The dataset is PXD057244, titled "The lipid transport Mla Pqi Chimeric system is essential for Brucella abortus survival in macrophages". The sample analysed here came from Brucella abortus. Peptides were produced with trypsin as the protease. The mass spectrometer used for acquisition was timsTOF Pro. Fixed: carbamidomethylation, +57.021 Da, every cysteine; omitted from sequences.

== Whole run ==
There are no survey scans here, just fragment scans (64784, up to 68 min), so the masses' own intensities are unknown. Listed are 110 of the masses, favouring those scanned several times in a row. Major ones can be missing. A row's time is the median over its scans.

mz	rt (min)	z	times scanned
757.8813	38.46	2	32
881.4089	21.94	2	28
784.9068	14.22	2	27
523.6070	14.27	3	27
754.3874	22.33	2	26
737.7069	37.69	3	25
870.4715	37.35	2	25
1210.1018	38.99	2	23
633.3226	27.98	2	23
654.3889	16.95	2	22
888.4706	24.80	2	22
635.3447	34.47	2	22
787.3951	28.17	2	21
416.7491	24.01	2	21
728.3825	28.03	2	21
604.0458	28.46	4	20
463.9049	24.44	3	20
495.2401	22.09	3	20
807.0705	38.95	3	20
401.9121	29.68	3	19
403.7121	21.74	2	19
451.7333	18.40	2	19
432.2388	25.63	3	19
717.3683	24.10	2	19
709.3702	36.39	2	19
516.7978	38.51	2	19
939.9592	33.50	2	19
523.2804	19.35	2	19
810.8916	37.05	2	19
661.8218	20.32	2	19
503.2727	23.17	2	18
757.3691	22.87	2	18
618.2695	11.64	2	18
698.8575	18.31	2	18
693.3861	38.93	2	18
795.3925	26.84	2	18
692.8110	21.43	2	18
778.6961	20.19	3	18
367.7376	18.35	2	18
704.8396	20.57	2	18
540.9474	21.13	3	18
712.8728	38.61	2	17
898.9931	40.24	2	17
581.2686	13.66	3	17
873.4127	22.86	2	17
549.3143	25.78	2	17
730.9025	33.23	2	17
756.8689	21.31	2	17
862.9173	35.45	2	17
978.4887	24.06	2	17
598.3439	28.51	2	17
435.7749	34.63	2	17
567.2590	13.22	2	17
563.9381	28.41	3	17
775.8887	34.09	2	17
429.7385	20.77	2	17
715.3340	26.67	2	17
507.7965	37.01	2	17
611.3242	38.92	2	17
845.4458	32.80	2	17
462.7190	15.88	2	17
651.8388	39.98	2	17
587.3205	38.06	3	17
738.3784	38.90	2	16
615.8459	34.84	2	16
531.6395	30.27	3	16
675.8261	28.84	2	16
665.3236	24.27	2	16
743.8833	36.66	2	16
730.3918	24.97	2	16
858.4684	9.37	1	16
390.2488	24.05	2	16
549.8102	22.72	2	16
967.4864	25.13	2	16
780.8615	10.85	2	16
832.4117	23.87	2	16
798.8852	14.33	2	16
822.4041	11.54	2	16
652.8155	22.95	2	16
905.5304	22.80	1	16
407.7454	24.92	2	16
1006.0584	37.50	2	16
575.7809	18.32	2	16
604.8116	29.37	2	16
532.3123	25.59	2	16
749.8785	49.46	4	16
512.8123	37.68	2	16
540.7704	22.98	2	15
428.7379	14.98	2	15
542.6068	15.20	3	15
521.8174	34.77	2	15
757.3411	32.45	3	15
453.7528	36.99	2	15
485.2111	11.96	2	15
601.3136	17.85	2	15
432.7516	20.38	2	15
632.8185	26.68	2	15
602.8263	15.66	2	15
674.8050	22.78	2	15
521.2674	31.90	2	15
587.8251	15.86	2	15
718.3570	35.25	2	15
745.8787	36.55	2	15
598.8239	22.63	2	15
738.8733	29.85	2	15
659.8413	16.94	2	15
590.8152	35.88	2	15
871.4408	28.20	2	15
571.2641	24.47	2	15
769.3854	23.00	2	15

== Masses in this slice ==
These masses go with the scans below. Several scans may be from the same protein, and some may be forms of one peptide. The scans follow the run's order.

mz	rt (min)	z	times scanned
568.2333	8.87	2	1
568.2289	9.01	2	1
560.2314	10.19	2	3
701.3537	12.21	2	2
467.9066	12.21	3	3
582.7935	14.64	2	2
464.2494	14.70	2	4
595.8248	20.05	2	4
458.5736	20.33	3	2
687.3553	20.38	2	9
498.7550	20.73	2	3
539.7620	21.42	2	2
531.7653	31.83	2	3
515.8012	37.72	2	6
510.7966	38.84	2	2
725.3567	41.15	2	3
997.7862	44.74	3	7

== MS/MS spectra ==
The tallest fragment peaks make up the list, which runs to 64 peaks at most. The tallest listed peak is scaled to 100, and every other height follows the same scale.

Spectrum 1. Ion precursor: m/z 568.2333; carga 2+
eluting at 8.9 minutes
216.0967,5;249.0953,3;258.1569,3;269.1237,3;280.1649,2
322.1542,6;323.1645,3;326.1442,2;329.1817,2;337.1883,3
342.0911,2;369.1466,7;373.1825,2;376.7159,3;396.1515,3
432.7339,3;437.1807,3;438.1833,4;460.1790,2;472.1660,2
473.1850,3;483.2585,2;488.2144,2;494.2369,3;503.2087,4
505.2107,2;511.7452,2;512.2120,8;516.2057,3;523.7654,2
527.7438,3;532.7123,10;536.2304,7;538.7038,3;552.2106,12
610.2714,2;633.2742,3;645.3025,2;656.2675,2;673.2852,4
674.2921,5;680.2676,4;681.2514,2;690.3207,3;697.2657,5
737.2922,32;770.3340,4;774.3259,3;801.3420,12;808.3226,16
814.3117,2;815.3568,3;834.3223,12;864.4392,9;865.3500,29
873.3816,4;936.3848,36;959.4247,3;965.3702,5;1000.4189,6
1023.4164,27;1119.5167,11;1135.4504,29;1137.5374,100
Proposed sequence: ATEHMDEM[Oxidation]R
Match confidence: probable, 85%
Alternatives: something unlisted [unlikely, 15%]
Protein: Cysteine--tRNA ligase (cysS, Q57E65)
Fragment ions:
- p, 1135.4504
- y6, 834.3223
- y8(2+), 532.7123
- p-CH4SO(2+), 536.2304
- y8-CH4SO, 1000.4189
- y2, 322.1542
- y5, 697.2657
- y2-CH4SO, 258.1569
- y7-H2O(2+), 473.1850
- b8-H2O(2+), 472.1660
- b7, 814.3117
Looks chimeric with: ISAGAGQDDM[Oxidation]R, 2+, precursor 568.75. Ions: b4 329.1817, y3 437.1807, y4 552.2106, y5 680.2676, y6 737.2922, y7 808.3226, b9 815.3568, y8 865.3500, y9 936.3848, y10 1023.4164

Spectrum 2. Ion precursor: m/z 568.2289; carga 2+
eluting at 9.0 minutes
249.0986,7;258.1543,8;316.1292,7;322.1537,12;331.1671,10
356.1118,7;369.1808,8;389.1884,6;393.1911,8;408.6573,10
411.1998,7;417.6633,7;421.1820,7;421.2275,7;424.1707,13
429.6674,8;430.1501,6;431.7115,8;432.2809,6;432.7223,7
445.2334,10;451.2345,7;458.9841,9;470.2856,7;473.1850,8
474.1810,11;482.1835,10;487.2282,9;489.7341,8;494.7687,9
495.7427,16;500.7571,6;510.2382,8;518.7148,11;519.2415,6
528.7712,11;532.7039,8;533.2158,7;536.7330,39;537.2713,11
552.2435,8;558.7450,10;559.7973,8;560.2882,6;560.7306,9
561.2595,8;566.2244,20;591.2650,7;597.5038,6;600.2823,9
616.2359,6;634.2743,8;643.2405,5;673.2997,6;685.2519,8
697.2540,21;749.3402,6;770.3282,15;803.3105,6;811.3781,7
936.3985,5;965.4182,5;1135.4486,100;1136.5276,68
The same precursor as scan 1 and at about the same time. The peaks in common include scan 1's y2, y5 and y8(2+).
Proposed sequence: ATEHMDEM[Oxidation]R
Match confidence: confident, 99%
Protein: Cysteine--tRNA ligase (cysS, Q57E65)
Fragment ions:
- p, 1135.4486
- y5, 697.2540
- y4, 566.2244
- y2, 322.1537
- y7(2+), 482.1835
- y6-H2O(2+), 408.6573
- y7-H2O(2+), 473.1850
- y8(2+), 532.7039
- y2-CH4SO, 258.1543
- b6, 685.2519
- y6(2+), 417.6633
- b4-H2O, 421.1820

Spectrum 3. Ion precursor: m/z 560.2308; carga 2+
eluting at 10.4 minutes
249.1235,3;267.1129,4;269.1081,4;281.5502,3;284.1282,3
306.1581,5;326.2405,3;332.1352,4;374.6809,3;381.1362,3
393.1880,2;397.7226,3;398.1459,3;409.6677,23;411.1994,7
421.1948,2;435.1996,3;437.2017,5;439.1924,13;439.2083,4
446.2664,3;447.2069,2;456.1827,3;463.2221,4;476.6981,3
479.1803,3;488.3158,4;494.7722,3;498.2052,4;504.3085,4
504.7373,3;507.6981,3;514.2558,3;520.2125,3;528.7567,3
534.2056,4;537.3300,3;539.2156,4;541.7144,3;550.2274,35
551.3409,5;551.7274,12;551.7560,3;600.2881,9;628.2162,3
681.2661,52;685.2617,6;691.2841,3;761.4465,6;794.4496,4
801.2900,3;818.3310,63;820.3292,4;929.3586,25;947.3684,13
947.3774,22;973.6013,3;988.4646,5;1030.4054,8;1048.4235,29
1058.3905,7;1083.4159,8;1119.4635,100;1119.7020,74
Against scan 2, this peptide measures about 16.00 Da lighter. Shared peaks include that scan's b6. Shifted by that mass, divided by the ion's charge: scan 2's y2 to 306.1581, y4 to 550.2274, y5 to 681.2661, y6(2+) to 409.6677.
Proposed sequence: ATEHMDEMR
Match confidence: confident, 99%
Protein: Cysteine--tRNA ligase (cysS, Q57E65)
Fragment ions:
- y6, 818.3310
- y5, 681.2661
- y4, 550.2274
- y8, 1048.4235
- y7-H2O, 929.3586
- y6(2+), 409.6677
- y7, 947.3684
- b4, 439.1924
- y8-H2O, 1030.4054
- a4, 411.1994
- b6, 685.2617
- y2, 306.1581
- y5-H2O(2+), 332.1352
- internal HM, 269.1081
- y3, 435.1996
- b3-H2O, 284.1282
- internal EHM, 398.1459
- y6-NH3, 801.2900

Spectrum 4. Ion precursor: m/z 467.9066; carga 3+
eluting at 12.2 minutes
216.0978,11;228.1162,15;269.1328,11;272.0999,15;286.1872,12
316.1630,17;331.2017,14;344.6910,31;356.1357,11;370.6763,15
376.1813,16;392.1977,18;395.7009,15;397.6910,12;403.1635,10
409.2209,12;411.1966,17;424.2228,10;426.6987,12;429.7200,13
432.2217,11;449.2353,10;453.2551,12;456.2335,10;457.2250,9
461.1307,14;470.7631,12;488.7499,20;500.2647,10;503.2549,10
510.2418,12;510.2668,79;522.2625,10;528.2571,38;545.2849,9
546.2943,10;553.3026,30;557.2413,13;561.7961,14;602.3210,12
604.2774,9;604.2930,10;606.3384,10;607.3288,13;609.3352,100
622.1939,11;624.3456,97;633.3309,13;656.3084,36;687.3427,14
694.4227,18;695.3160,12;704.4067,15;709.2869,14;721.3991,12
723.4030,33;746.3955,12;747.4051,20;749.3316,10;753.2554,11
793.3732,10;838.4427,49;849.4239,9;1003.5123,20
Proposed sequence: HVYGAQHVTYAR
Match confidence: confident, 99%
Protein: Cysteine--tRNA ligase (cysS, Q57E65)
Fragment ions:
- y5, 609.3352
- y4, 510.2668
- b5, 528.2571
- b5-H2O, 510.2418
- y6, 746.3955
- y3, 409.2209
- b7, 793.3732
- a5, 500.2647

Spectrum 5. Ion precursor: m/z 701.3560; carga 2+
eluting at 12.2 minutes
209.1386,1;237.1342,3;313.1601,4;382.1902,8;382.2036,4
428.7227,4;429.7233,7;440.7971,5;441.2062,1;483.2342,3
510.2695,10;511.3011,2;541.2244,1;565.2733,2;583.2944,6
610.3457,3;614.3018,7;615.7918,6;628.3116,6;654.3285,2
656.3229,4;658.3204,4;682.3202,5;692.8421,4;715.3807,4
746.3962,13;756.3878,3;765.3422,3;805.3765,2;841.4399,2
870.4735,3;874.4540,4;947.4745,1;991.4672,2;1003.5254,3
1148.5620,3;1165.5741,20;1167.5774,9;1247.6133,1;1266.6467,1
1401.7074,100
Proposed sequence: HVYGAQHVTYAR
Match confidence: probable, 90%
Protein: Cysteine--tRNA ligase (cysS, Q57E65)
Fragment ions:
- p, 1401.7074
- y10, 1165.5741
- y6, 746.3962
- y4, 510.2695
- b3-H2O, 382.1902
- b11(2+), 614.3018
- y10(2+), 583.2944
- p-NH3(2+), 692.8421
- b6, 656.3229
- y7, 874.4540
- y7-H2O(2+), 428.7227
- b2, 237.1342
- y10-NH3, 1148.5620
- y11-NH3, 1247.6133
- a2, 209.1386

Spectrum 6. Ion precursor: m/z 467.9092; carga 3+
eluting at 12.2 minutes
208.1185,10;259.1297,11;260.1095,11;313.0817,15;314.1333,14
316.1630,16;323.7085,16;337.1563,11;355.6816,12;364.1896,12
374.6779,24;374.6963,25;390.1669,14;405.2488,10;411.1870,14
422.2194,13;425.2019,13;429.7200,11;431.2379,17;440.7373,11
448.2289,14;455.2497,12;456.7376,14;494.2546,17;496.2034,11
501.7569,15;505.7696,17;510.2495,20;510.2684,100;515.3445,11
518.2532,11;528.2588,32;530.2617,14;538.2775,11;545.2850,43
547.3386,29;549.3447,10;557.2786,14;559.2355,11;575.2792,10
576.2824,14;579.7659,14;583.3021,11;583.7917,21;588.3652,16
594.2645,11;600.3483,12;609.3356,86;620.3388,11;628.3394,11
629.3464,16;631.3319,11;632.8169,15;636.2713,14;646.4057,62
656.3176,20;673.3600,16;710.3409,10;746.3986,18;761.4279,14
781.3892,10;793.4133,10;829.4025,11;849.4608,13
The same precursor as scan 4 and at about the same time. Shared peaks include scan 4's b5, y4, y5 and y6.
Proposed sequence: HVYGAQHVTYAR
Match confidence: confident, 99%
Protein: Cysteine--tRNA ligase (cysS, Q57E65)
Fragment ions:
- y4, 510.2684
- y5, 609.3356
- b5, 528.2588
- b6, 656.3176
- b5-H2O, 510.2495
- y6, 746.3986
- y11(2+), 632.8169
- y9(2+), 501.7569
- y11(3+), 422.2194
- internal VTY, 364.1896
- y10(2+), 583.3021

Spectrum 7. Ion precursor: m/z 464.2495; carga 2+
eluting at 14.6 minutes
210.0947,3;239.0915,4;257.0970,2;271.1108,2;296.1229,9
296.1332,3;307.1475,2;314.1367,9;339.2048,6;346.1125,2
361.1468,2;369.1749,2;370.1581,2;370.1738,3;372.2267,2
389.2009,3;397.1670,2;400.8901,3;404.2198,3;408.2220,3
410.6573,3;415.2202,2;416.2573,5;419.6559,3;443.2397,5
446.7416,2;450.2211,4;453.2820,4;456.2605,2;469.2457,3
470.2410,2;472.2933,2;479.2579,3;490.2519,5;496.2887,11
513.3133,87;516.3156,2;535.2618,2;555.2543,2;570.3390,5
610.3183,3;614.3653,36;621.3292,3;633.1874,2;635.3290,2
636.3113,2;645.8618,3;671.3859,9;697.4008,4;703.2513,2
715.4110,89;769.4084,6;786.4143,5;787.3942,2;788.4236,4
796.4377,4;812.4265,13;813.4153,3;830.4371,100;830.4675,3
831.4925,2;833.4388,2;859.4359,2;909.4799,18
Proposed sequence: PDTTPQLR
Match confidence: confident, 99%
Protein: Cysteine--tRNA ligase (cysS, Q57E65)
Fragment ions:
- y7, 830.4371
- y6, 715.4110
- y4, 513.3133
- y5, 614.3653
- y7-H2O, 812.4265
- y4-NH3, 496.2887
- b3, 314.1367
- b3-H2O, 296.1229
- internal PQL, 339.2048
- y3, 416.2573
- y6-H2O, 697.4008
- y7-NH3, 813.4153
- b4-H2O, 397.1670

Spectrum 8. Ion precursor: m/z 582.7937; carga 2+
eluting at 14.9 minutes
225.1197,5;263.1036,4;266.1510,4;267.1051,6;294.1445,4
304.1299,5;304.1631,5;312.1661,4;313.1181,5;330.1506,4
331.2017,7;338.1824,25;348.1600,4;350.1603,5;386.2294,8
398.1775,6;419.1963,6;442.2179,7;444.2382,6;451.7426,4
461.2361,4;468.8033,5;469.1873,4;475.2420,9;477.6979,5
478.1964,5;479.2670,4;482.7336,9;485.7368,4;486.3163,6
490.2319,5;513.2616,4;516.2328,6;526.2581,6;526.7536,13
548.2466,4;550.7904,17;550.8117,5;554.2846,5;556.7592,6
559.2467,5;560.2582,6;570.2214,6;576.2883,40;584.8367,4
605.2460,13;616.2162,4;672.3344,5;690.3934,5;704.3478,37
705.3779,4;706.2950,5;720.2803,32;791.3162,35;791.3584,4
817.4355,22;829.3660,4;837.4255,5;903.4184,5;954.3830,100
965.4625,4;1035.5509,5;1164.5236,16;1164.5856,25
Proposed sequence: LSM[Oxidation]LQTHYR
Match confidence: confident, 99%
Protein: Cysteine--tRNA ligase (cysS, Q57E65)
Fragment ions:
- y4, 576.2883
- y5, 704.3478
- y2, 338.1824
- p, 1164.5856
- y6, 817.4355
- y3, 475.2420
- y7(2+), 482.7336
- y8(2+), 526.2581
- internal M[Oxidation]LQT, 490.2319
- b6-H2O, 672.3344
- b4, 461.2361
- b3, 348.1600
- b3-H2O, 330.1506

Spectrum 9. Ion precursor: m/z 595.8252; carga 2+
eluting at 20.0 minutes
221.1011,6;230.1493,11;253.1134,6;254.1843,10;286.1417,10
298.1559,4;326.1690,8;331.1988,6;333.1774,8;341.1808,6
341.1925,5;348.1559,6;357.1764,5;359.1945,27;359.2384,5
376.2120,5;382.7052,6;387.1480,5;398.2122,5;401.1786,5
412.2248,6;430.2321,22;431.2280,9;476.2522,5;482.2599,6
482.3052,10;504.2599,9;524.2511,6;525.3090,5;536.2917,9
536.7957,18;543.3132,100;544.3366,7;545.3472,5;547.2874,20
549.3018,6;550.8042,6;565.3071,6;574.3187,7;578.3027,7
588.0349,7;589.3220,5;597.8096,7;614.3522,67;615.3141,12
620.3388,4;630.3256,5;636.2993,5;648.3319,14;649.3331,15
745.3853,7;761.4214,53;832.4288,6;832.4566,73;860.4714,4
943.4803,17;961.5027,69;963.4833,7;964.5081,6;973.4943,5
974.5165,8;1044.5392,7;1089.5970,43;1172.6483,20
Proposed sequence: TKEAFAPIDAK
Match confidence: confident, 99%
Protein: Cysteine--tRNA ligase (cysS, Q57E65)
Fragment ions:
- y5, 543.3132
- y8, 832.4566
- y9, 961.5027
- y6, 614.3522
- y7, 761.4214
- y10, 1089.5970
- b3, 359.1945
- b4, 430.2321
- y10-NH3(2+), 536.7957
- y9-H2O, 943.4803
- b6, 648.3319
- b2, 230.1493
- y10-H2O(2+), 536.2917
- internal PID, 326.1690
- y3, 333.1774
- b7, 745.3853
- b10, 1044.5392
- a3, 331.1988
- internal EAF, 348.1559
- b3-H2O, 341.1808
- b4-H2O, 412.2248
- b9, 973.4943
- b6-H2O, 630.3256
- internal KEAF, 476.2522
- y5-H2O, 525.3090
- a6, 620.3388

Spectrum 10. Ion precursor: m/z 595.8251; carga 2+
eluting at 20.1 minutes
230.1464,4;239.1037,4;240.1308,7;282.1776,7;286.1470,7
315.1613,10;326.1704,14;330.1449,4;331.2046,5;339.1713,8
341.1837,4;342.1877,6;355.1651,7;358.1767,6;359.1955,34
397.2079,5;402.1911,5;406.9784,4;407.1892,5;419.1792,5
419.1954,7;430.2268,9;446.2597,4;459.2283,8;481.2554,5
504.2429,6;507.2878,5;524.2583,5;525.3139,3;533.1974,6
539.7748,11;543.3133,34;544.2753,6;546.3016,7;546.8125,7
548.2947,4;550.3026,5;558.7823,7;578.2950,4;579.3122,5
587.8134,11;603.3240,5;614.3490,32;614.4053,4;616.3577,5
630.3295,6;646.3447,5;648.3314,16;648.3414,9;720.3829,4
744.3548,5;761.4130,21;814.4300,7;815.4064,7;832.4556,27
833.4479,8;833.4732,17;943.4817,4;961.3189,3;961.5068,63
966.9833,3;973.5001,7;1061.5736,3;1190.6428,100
The same precursor as scan 9 and at about the same time. Shared peaks include that scan's b4, b6, b9, y5, y6, y7, y8 and y9.
Proposed sequence: TKEAFAPIDAK
Match confidence: confident, 99%
Protein: Cysteine--tRNA ligase (cysS, Q57E65)
Fragment ions:
- p, 1190.6428
- y9, 961.5068
- y5, 543.3133
- b3, 359.1955
- y6, 614.3490
- y8, 832.4556
- y7, 761.4130
- b6, 648.3314
- internal PID, 326.1704
- y3-H2O, 315.1613
- b4, 430.2268
- y8-H2O, 814.4300
- b9, 973.5001
- b6-H2O, 630.3295
- y9(2+), 481.2554
- internal APID, 397.2079
- y4, 446.2597
- y9-H2O, 943.4817
- b2, 230.1464
- b3-H2O, 341.1837

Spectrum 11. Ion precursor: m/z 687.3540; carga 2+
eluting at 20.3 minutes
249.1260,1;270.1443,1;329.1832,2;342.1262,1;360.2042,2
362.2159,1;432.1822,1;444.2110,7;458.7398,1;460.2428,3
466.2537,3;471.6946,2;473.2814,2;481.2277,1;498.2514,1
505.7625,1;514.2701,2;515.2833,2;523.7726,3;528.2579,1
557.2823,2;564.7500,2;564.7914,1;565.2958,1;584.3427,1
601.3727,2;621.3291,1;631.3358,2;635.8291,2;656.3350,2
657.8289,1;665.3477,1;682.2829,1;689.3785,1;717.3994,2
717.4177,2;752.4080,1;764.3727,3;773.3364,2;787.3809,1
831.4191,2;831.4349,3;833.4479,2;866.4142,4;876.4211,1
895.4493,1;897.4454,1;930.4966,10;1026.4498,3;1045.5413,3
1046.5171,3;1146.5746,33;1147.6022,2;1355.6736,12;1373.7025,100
Proposed sequence: NITDVDDKINAR
Match confidence: confident, 99%
Protein: Cysteine--tRNA ligase (cysS, Q57E65)
Fragment ions:
- p, 1373.7025
- y10, 1146.5746
- y8, 930.4966
- b4, 444.2110
- y7, 831.4349
- y9, 1045.5413
- y5, 601.3727
- b7, 773.3364
- y4, 473.2814
- b3, 329.1832
- y3, 360.2042
- y9-H2O(2+), 514.2701
- b10(2+) isotope, 565.2958
- b10(2+), 564.7914
- y11-H2O(2+), 621.3291
- y5-NH3, 584.3427

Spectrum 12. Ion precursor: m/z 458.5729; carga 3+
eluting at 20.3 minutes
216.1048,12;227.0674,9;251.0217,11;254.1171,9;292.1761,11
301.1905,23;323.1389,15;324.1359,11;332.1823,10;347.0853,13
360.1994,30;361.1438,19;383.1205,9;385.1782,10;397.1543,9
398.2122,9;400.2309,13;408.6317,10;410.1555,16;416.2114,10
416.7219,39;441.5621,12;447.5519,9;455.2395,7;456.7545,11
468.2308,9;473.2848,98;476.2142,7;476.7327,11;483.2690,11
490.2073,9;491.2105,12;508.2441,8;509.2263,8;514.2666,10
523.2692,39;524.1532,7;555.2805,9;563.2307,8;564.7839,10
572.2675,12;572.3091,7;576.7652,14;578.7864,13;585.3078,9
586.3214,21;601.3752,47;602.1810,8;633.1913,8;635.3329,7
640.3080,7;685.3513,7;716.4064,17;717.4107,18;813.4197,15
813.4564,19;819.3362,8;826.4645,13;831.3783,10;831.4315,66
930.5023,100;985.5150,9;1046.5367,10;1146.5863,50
Same neutral mass as scan 11, in a different charge state and at about the same time. Shared peaks include scan 11's b10(2+), y3, y4, y5, y7, y8 and y10.
Proposed sequence: NITDVDDKINAR
Match confidence: confident, 99%
Protein: Cysteine--tRNA ligase (cysS, Q57E65)
Fragment ions:
- y8, 930.5023
- y4, 473.2848
- y7, 831.4315
- y10, 1146.5863
- y5, 601.3752
- y9(2+), 523.2692
- y3, 360.1994
- y5(2+), 301.1905
- y6, 716.4064
- y7-H2O, 813.4197
- y8-H2O(2+), 456.7545
- y9-H2O(2+), 514.2666
- b10(2+), 564.7839

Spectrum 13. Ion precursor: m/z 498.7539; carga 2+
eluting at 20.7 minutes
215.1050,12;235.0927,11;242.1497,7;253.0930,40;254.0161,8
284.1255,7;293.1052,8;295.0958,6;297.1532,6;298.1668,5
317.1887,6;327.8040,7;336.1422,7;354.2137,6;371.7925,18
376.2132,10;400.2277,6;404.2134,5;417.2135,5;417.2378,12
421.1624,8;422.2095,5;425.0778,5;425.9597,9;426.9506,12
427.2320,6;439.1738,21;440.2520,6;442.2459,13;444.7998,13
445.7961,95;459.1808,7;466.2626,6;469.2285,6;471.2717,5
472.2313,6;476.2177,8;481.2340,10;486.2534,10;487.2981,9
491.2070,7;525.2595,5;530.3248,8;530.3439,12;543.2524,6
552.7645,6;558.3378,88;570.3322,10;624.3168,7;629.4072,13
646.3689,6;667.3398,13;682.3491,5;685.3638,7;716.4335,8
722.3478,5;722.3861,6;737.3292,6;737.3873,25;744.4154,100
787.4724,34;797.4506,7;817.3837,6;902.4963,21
Proposed sequence: DHWAGLAAR
Match confidence: confident, 99%
Protein: Cysteine--tRNA ligase (cysS, Q57E65)
Fragment ions:
- y7, 744.4154
- y6, 558.3378
- b2, 253.0930
- b3, 439.1738
- y5, 487.2981
- b3-H2O, 421.1624
- internal AGL, 242.1497
- y3, 317.1887

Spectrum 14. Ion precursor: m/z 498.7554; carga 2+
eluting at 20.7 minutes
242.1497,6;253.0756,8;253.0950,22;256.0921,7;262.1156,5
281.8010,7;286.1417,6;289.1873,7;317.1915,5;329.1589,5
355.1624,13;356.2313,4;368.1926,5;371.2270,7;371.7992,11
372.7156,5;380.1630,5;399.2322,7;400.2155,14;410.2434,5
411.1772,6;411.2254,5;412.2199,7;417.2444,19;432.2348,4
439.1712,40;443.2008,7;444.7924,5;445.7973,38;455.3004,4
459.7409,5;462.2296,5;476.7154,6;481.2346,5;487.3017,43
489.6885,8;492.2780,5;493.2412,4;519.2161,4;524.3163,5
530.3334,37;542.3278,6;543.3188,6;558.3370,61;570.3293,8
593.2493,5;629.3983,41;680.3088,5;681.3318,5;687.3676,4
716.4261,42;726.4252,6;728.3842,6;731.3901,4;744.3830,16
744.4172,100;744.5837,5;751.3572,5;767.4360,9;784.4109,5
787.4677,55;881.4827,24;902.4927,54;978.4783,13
The same precursor as scan 13 and at about the same time. Shared peaks include that scan's b2, b3, y3, y5, y6 and y7.
Proposed sequence: DHWAGLAAR
Match confidence: confident, 99%
Protein: Cysteine--tRNA ligase (cysS, Q57E65)
Fragment ions:
- y7, 744.4172
- y6, 558.3370
- y5, 487.3017
- b3, 439.1712
- y8, 881.4827
- b2, 253.0950
- internal AGL, 242.1497
- a3, 411.1772
- y7(2+), 372.7156
- b6, 680.3088
- y3, 317.1915
- b7, 751.3572

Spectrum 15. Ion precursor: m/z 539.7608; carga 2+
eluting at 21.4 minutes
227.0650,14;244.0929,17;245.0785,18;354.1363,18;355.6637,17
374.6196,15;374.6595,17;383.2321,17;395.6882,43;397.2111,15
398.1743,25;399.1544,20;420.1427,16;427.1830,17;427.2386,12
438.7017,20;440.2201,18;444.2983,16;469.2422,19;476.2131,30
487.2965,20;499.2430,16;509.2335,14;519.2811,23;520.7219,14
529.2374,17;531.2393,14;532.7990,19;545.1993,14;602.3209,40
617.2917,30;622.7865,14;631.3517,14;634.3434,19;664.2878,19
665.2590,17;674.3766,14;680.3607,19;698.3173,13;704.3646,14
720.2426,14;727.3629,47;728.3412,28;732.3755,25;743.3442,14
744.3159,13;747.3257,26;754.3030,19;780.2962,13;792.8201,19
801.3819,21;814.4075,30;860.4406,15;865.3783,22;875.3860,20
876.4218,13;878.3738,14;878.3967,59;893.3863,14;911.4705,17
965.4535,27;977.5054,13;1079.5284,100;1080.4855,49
Proposed sequence: SLDEM[Oxidation]LAGAR
Match confidence: probable, 90%
Protein: Cysteine--tRNA ligase (cysS, Q57E65)
Fragment ions:
- y8, 878.3967
- y8-CH4SO, 814.4075
- y5, 487.2965
- y6, 634.3434
- b4-H2O, 427.1830

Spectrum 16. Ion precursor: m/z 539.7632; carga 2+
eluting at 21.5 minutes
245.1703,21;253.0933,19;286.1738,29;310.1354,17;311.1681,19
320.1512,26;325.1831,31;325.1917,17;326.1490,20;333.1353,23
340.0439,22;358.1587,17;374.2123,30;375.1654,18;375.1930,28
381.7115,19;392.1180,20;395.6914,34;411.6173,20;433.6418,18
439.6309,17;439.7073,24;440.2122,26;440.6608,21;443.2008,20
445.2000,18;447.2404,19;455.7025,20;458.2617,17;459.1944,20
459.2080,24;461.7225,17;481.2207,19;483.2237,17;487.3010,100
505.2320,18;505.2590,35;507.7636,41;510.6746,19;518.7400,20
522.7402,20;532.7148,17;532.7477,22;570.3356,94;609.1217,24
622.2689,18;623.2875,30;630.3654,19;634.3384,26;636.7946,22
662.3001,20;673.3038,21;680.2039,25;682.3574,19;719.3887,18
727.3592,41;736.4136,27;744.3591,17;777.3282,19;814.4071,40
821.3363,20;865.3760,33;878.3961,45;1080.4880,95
The same precursor as scan 15 and at about the same time. The peaks in common include scan 15's y5, y6 and y8.
Proposed sequence: SLDEM[Oxidation]LAGAR
Match confidence: probable, 90%
Protein: Cysteine--tRNA ligase (cysS, Q57E65)
Fragment ions:
- y5, 487.3010
- y6-CH4SO, 570.3356
- y8, 878.3961
- p-CH4SO(2+), 507.7636
- y8-CH4SO, 814.4071
- y4, 374.2123
- y6, 634.3384
- y8(2+) isotope, 440.2122
- y8(2+), 439.7073
- b4, 445.2000

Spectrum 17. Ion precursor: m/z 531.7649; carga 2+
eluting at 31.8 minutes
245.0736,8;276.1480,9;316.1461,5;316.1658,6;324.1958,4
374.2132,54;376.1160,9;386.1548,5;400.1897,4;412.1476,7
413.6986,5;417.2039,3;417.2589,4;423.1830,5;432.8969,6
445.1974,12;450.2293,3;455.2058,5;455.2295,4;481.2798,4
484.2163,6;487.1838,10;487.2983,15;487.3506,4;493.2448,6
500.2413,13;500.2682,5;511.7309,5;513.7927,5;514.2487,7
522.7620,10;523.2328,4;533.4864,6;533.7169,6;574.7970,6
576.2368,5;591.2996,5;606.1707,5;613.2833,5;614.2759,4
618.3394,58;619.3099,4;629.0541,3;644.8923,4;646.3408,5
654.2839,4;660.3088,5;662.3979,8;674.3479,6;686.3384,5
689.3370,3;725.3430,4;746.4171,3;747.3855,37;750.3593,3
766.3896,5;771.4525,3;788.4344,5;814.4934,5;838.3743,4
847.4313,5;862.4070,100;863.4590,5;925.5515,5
Against scan 15, the neutral mass is about 15.99 Da lighter. Recurring here: that scan's y5. Shifted by that mass: that scan's y6 to 618.3394, y8 to 862.4070.
Proposed sequence: SLDEMLAGAR
Match confidence: confident, 99%
Protein: Cysteine--tRNA ligase (cysS, Q57E65)
Fragment ions:
- y8, 862.4070
- y6, 618.3394
- y4, 374.2132
- y7, 747.3855
- y5, 487.2983
- b4, 445.1974
- p-H2O(2+), 522.7620
- internal DEM, 376.1160
- b5, 576.2368
- b3, 316.1461

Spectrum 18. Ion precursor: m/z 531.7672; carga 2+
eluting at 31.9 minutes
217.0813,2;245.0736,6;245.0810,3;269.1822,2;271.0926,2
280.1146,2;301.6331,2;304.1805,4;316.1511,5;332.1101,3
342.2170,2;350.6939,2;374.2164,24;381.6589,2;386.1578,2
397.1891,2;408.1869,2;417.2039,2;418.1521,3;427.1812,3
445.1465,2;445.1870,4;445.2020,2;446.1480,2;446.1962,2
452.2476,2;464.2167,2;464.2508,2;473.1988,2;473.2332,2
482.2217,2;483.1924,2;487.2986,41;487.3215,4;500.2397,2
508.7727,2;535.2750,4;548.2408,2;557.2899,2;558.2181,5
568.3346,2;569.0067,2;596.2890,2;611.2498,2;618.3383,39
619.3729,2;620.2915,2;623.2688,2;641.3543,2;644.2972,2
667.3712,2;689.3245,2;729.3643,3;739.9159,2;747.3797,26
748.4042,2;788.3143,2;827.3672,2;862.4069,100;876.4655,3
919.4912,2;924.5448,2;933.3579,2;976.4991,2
Same precursor as scan 17 and at about the same time. Shared peaks include scan 17's b3, b4, y4, y5, y6, y7 and y8.
Proposed sequence: SLDEMLAGAR
Match confidence: confident, 99%
Protein: Cysteine--tRNA ligase (cysS, Q57E65)
Fragment ions:
- y8, 862.4069
- y5, 487.2986
- y6, 618.3383
- y7, 747.3797
- y4, 374.2164
- b3, 316.1511
- b5-H2O, 558.2181
- b4, 445.1870
- y7-H2O, 729.3643
- b4-H2O, 427.1812
- b6, 689.3245

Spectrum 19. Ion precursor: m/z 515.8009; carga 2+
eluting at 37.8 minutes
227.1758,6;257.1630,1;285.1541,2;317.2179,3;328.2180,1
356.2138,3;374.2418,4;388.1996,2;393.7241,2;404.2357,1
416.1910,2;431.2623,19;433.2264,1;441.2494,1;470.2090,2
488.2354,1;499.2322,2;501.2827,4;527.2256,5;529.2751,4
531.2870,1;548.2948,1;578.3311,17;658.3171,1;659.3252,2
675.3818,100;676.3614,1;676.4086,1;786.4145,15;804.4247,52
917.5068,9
Proposed sequence: LLEPFGGGLK
Match confidence: confident, 99%
Protein: Cysteine--tRNA ligase (cysS, Q57E65)
Fragment ions:
- y7, 675.3818
- y8, 804.4247
- y5, 431.2623
- y6, 578.3311
- y8-H2O, 786.4145
- y9, 917.5068
- b2, 227.1758
- y4, 374.2418
- internal PFGGGL, 529.2751
- y3, 317.2179
- b3, 356.2138
- internal GGGL, 285.1541
- internal PFGGG, 416.1910
- a3, 328.2180

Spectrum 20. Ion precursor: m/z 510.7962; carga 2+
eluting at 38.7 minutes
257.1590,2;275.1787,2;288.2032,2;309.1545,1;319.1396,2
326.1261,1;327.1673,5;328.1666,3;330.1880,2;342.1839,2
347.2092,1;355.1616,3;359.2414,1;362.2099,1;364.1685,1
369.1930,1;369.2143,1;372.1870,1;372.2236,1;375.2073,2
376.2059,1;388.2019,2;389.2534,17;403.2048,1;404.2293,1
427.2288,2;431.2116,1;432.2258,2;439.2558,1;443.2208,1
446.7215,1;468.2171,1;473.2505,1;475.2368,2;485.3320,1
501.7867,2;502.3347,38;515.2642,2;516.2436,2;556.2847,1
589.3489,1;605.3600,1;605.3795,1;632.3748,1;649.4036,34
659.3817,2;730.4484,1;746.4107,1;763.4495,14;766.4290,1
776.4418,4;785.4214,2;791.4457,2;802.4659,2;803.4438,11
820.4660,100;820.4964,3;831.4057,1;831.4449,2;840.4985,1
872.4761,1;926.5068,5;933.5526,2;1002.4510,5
Proposed sequence: SLGNFITIR
Match confidence: confident, 99%
Protein: Cysteine--tRNA ligase (cysS, Q57E65)
Fragment ions:
- y7, 820.4660
- y4, 502.3347
- y5, 649.4036
- y3, 389.2534
- y6, 763.4495
- y7-NH3, 803.4438
- b4-NH3, 355.1616
- y2, 288.2032
- y8, 933.5526
- internal GNF, 319.1396
- p-H2O(2+), 501.7867
- internal LGNF, 432.2258
- y7-H2O, 802.4659
- y5-NH3, 632.3748
- internal FIT, 362.2099
- b4, 372.1870
- y3-NH3, 372.2236

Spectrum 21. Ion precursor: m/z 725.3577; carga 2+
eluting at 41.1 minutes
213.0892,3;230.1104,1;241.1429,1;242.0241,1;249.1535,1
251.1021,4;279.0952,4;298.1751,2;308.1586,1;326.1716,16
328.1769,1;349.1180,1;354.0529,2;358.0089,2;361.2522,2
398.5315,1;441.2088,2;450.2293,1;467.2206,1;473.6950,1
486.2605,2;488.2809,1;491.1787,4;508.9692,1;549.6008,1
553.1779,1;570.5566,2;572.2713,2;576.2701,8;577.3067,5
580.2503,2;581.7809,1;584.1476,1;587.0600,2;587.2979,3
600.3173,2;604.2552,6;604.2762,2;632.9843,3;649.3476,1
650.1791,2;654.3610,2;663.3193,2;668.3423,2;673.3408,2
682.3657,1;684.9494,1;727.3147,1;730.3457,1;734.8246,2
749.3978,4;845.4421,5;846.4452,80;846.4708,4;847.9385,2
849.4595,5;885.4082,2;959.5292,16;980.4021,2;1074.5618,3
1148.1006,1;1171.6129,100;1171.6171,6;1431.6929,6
Proposed sequence: DYPDLPFNEAIR
Match confidence: confident, 99%
Protein: Cysteine--tRNA ligase (cysS, Q57E65)
Fragment ions:
- y10, 1171.6129
- y7, 846.4452
- internal PDL, 326.1716
- y8, 959.5292
- b5, 604.2552
- y10-H2O(2+), 577.3067
- b4, 491.1787
- b2, 279.0952
- a2, 251.1021
- y6, 749.3978
- y9, 1074.5618
- y4, 488.2809

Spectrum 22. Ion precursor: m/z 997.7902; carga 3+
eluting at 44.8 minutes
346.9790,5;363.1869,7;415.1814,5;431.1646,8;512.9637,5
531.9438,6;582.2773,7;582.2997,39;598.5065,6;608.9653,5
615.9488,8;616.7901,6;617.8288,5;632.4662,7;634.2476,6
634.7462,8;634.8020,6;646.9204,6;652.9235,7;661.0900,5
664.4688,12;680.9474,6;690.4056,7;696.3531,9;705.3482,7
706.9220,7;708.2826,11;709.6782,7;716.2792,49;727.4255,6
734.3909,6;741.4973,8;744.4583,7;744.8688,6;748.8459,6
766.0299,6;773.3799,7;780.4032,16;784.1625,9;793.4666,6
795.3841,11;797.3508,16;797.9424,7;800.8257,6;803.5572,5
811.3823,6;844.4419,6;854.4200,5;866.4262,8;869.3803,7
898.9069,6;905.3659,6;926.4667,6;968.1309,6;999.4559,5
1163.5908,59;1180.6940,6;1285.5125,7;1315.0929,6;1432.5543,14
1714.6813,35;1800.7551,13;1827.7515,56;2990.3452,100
Proposed sequence: none found
Seems to contain ions of: SHCIAEVENDEM[Oxidation]PADLPSLAADFVESK, 3+, precursor 997.45. Ions: y3 363.1869, y7 795.3841, y8 866.4262, y11 1163.5908, b16 1827.7515

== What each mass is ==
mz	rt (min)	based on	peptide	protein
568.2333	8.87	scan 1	ATEHMDEM[Oxidation]R	cysS
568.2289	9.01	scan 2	ATEHMDEM[Oxidation]R	cysS
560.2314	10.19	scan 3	ATEHMDEMR	cysS
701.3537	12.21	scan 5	HVYGAQHVTYAR	cysS
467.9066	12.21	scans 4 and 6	HVYGAQHVTYAR	cysS
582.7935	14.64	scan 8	LSM[Oxidation]LQTHYR	cysS
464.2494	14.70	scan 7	PDTTPQLR	cysS
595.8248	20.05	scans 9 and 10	TKEAFAPIDAK	cysS
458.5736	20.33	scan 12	NITDVDDKINAR	cysS
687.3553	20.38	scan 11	NITDVDDKINAR	cysS
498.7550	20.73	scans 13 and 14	DHWAGLAAR	cysS
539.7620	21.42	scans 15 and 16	SLDEM[Oxidation]LAGAR	cysS
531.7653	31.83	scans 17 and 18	SLDEMLAGAR	cysS
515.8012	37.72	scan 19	LLEPFGGGLK	cysS
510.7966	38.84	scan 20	SLGNFITIR	cysS
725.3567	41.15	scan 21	DYPDLPFNEAIR	cysS
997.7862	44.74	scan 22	no label	-

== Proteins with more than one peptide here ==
- Scans 1, 2, 3, 4, 5, 6, 7, 8, 9, 10, 11, 12, 13, 14, 15, 16, 17, 18, 19, 20 and 21: 11 peptides of Cysteine--tRNA ligase (cysS, Q57E65). These scans cover residues 2-9, 17-27, 62-85, 89-100, 128-136, 177-186, 238-247, 306-314 and 334-351 of its 506 residues.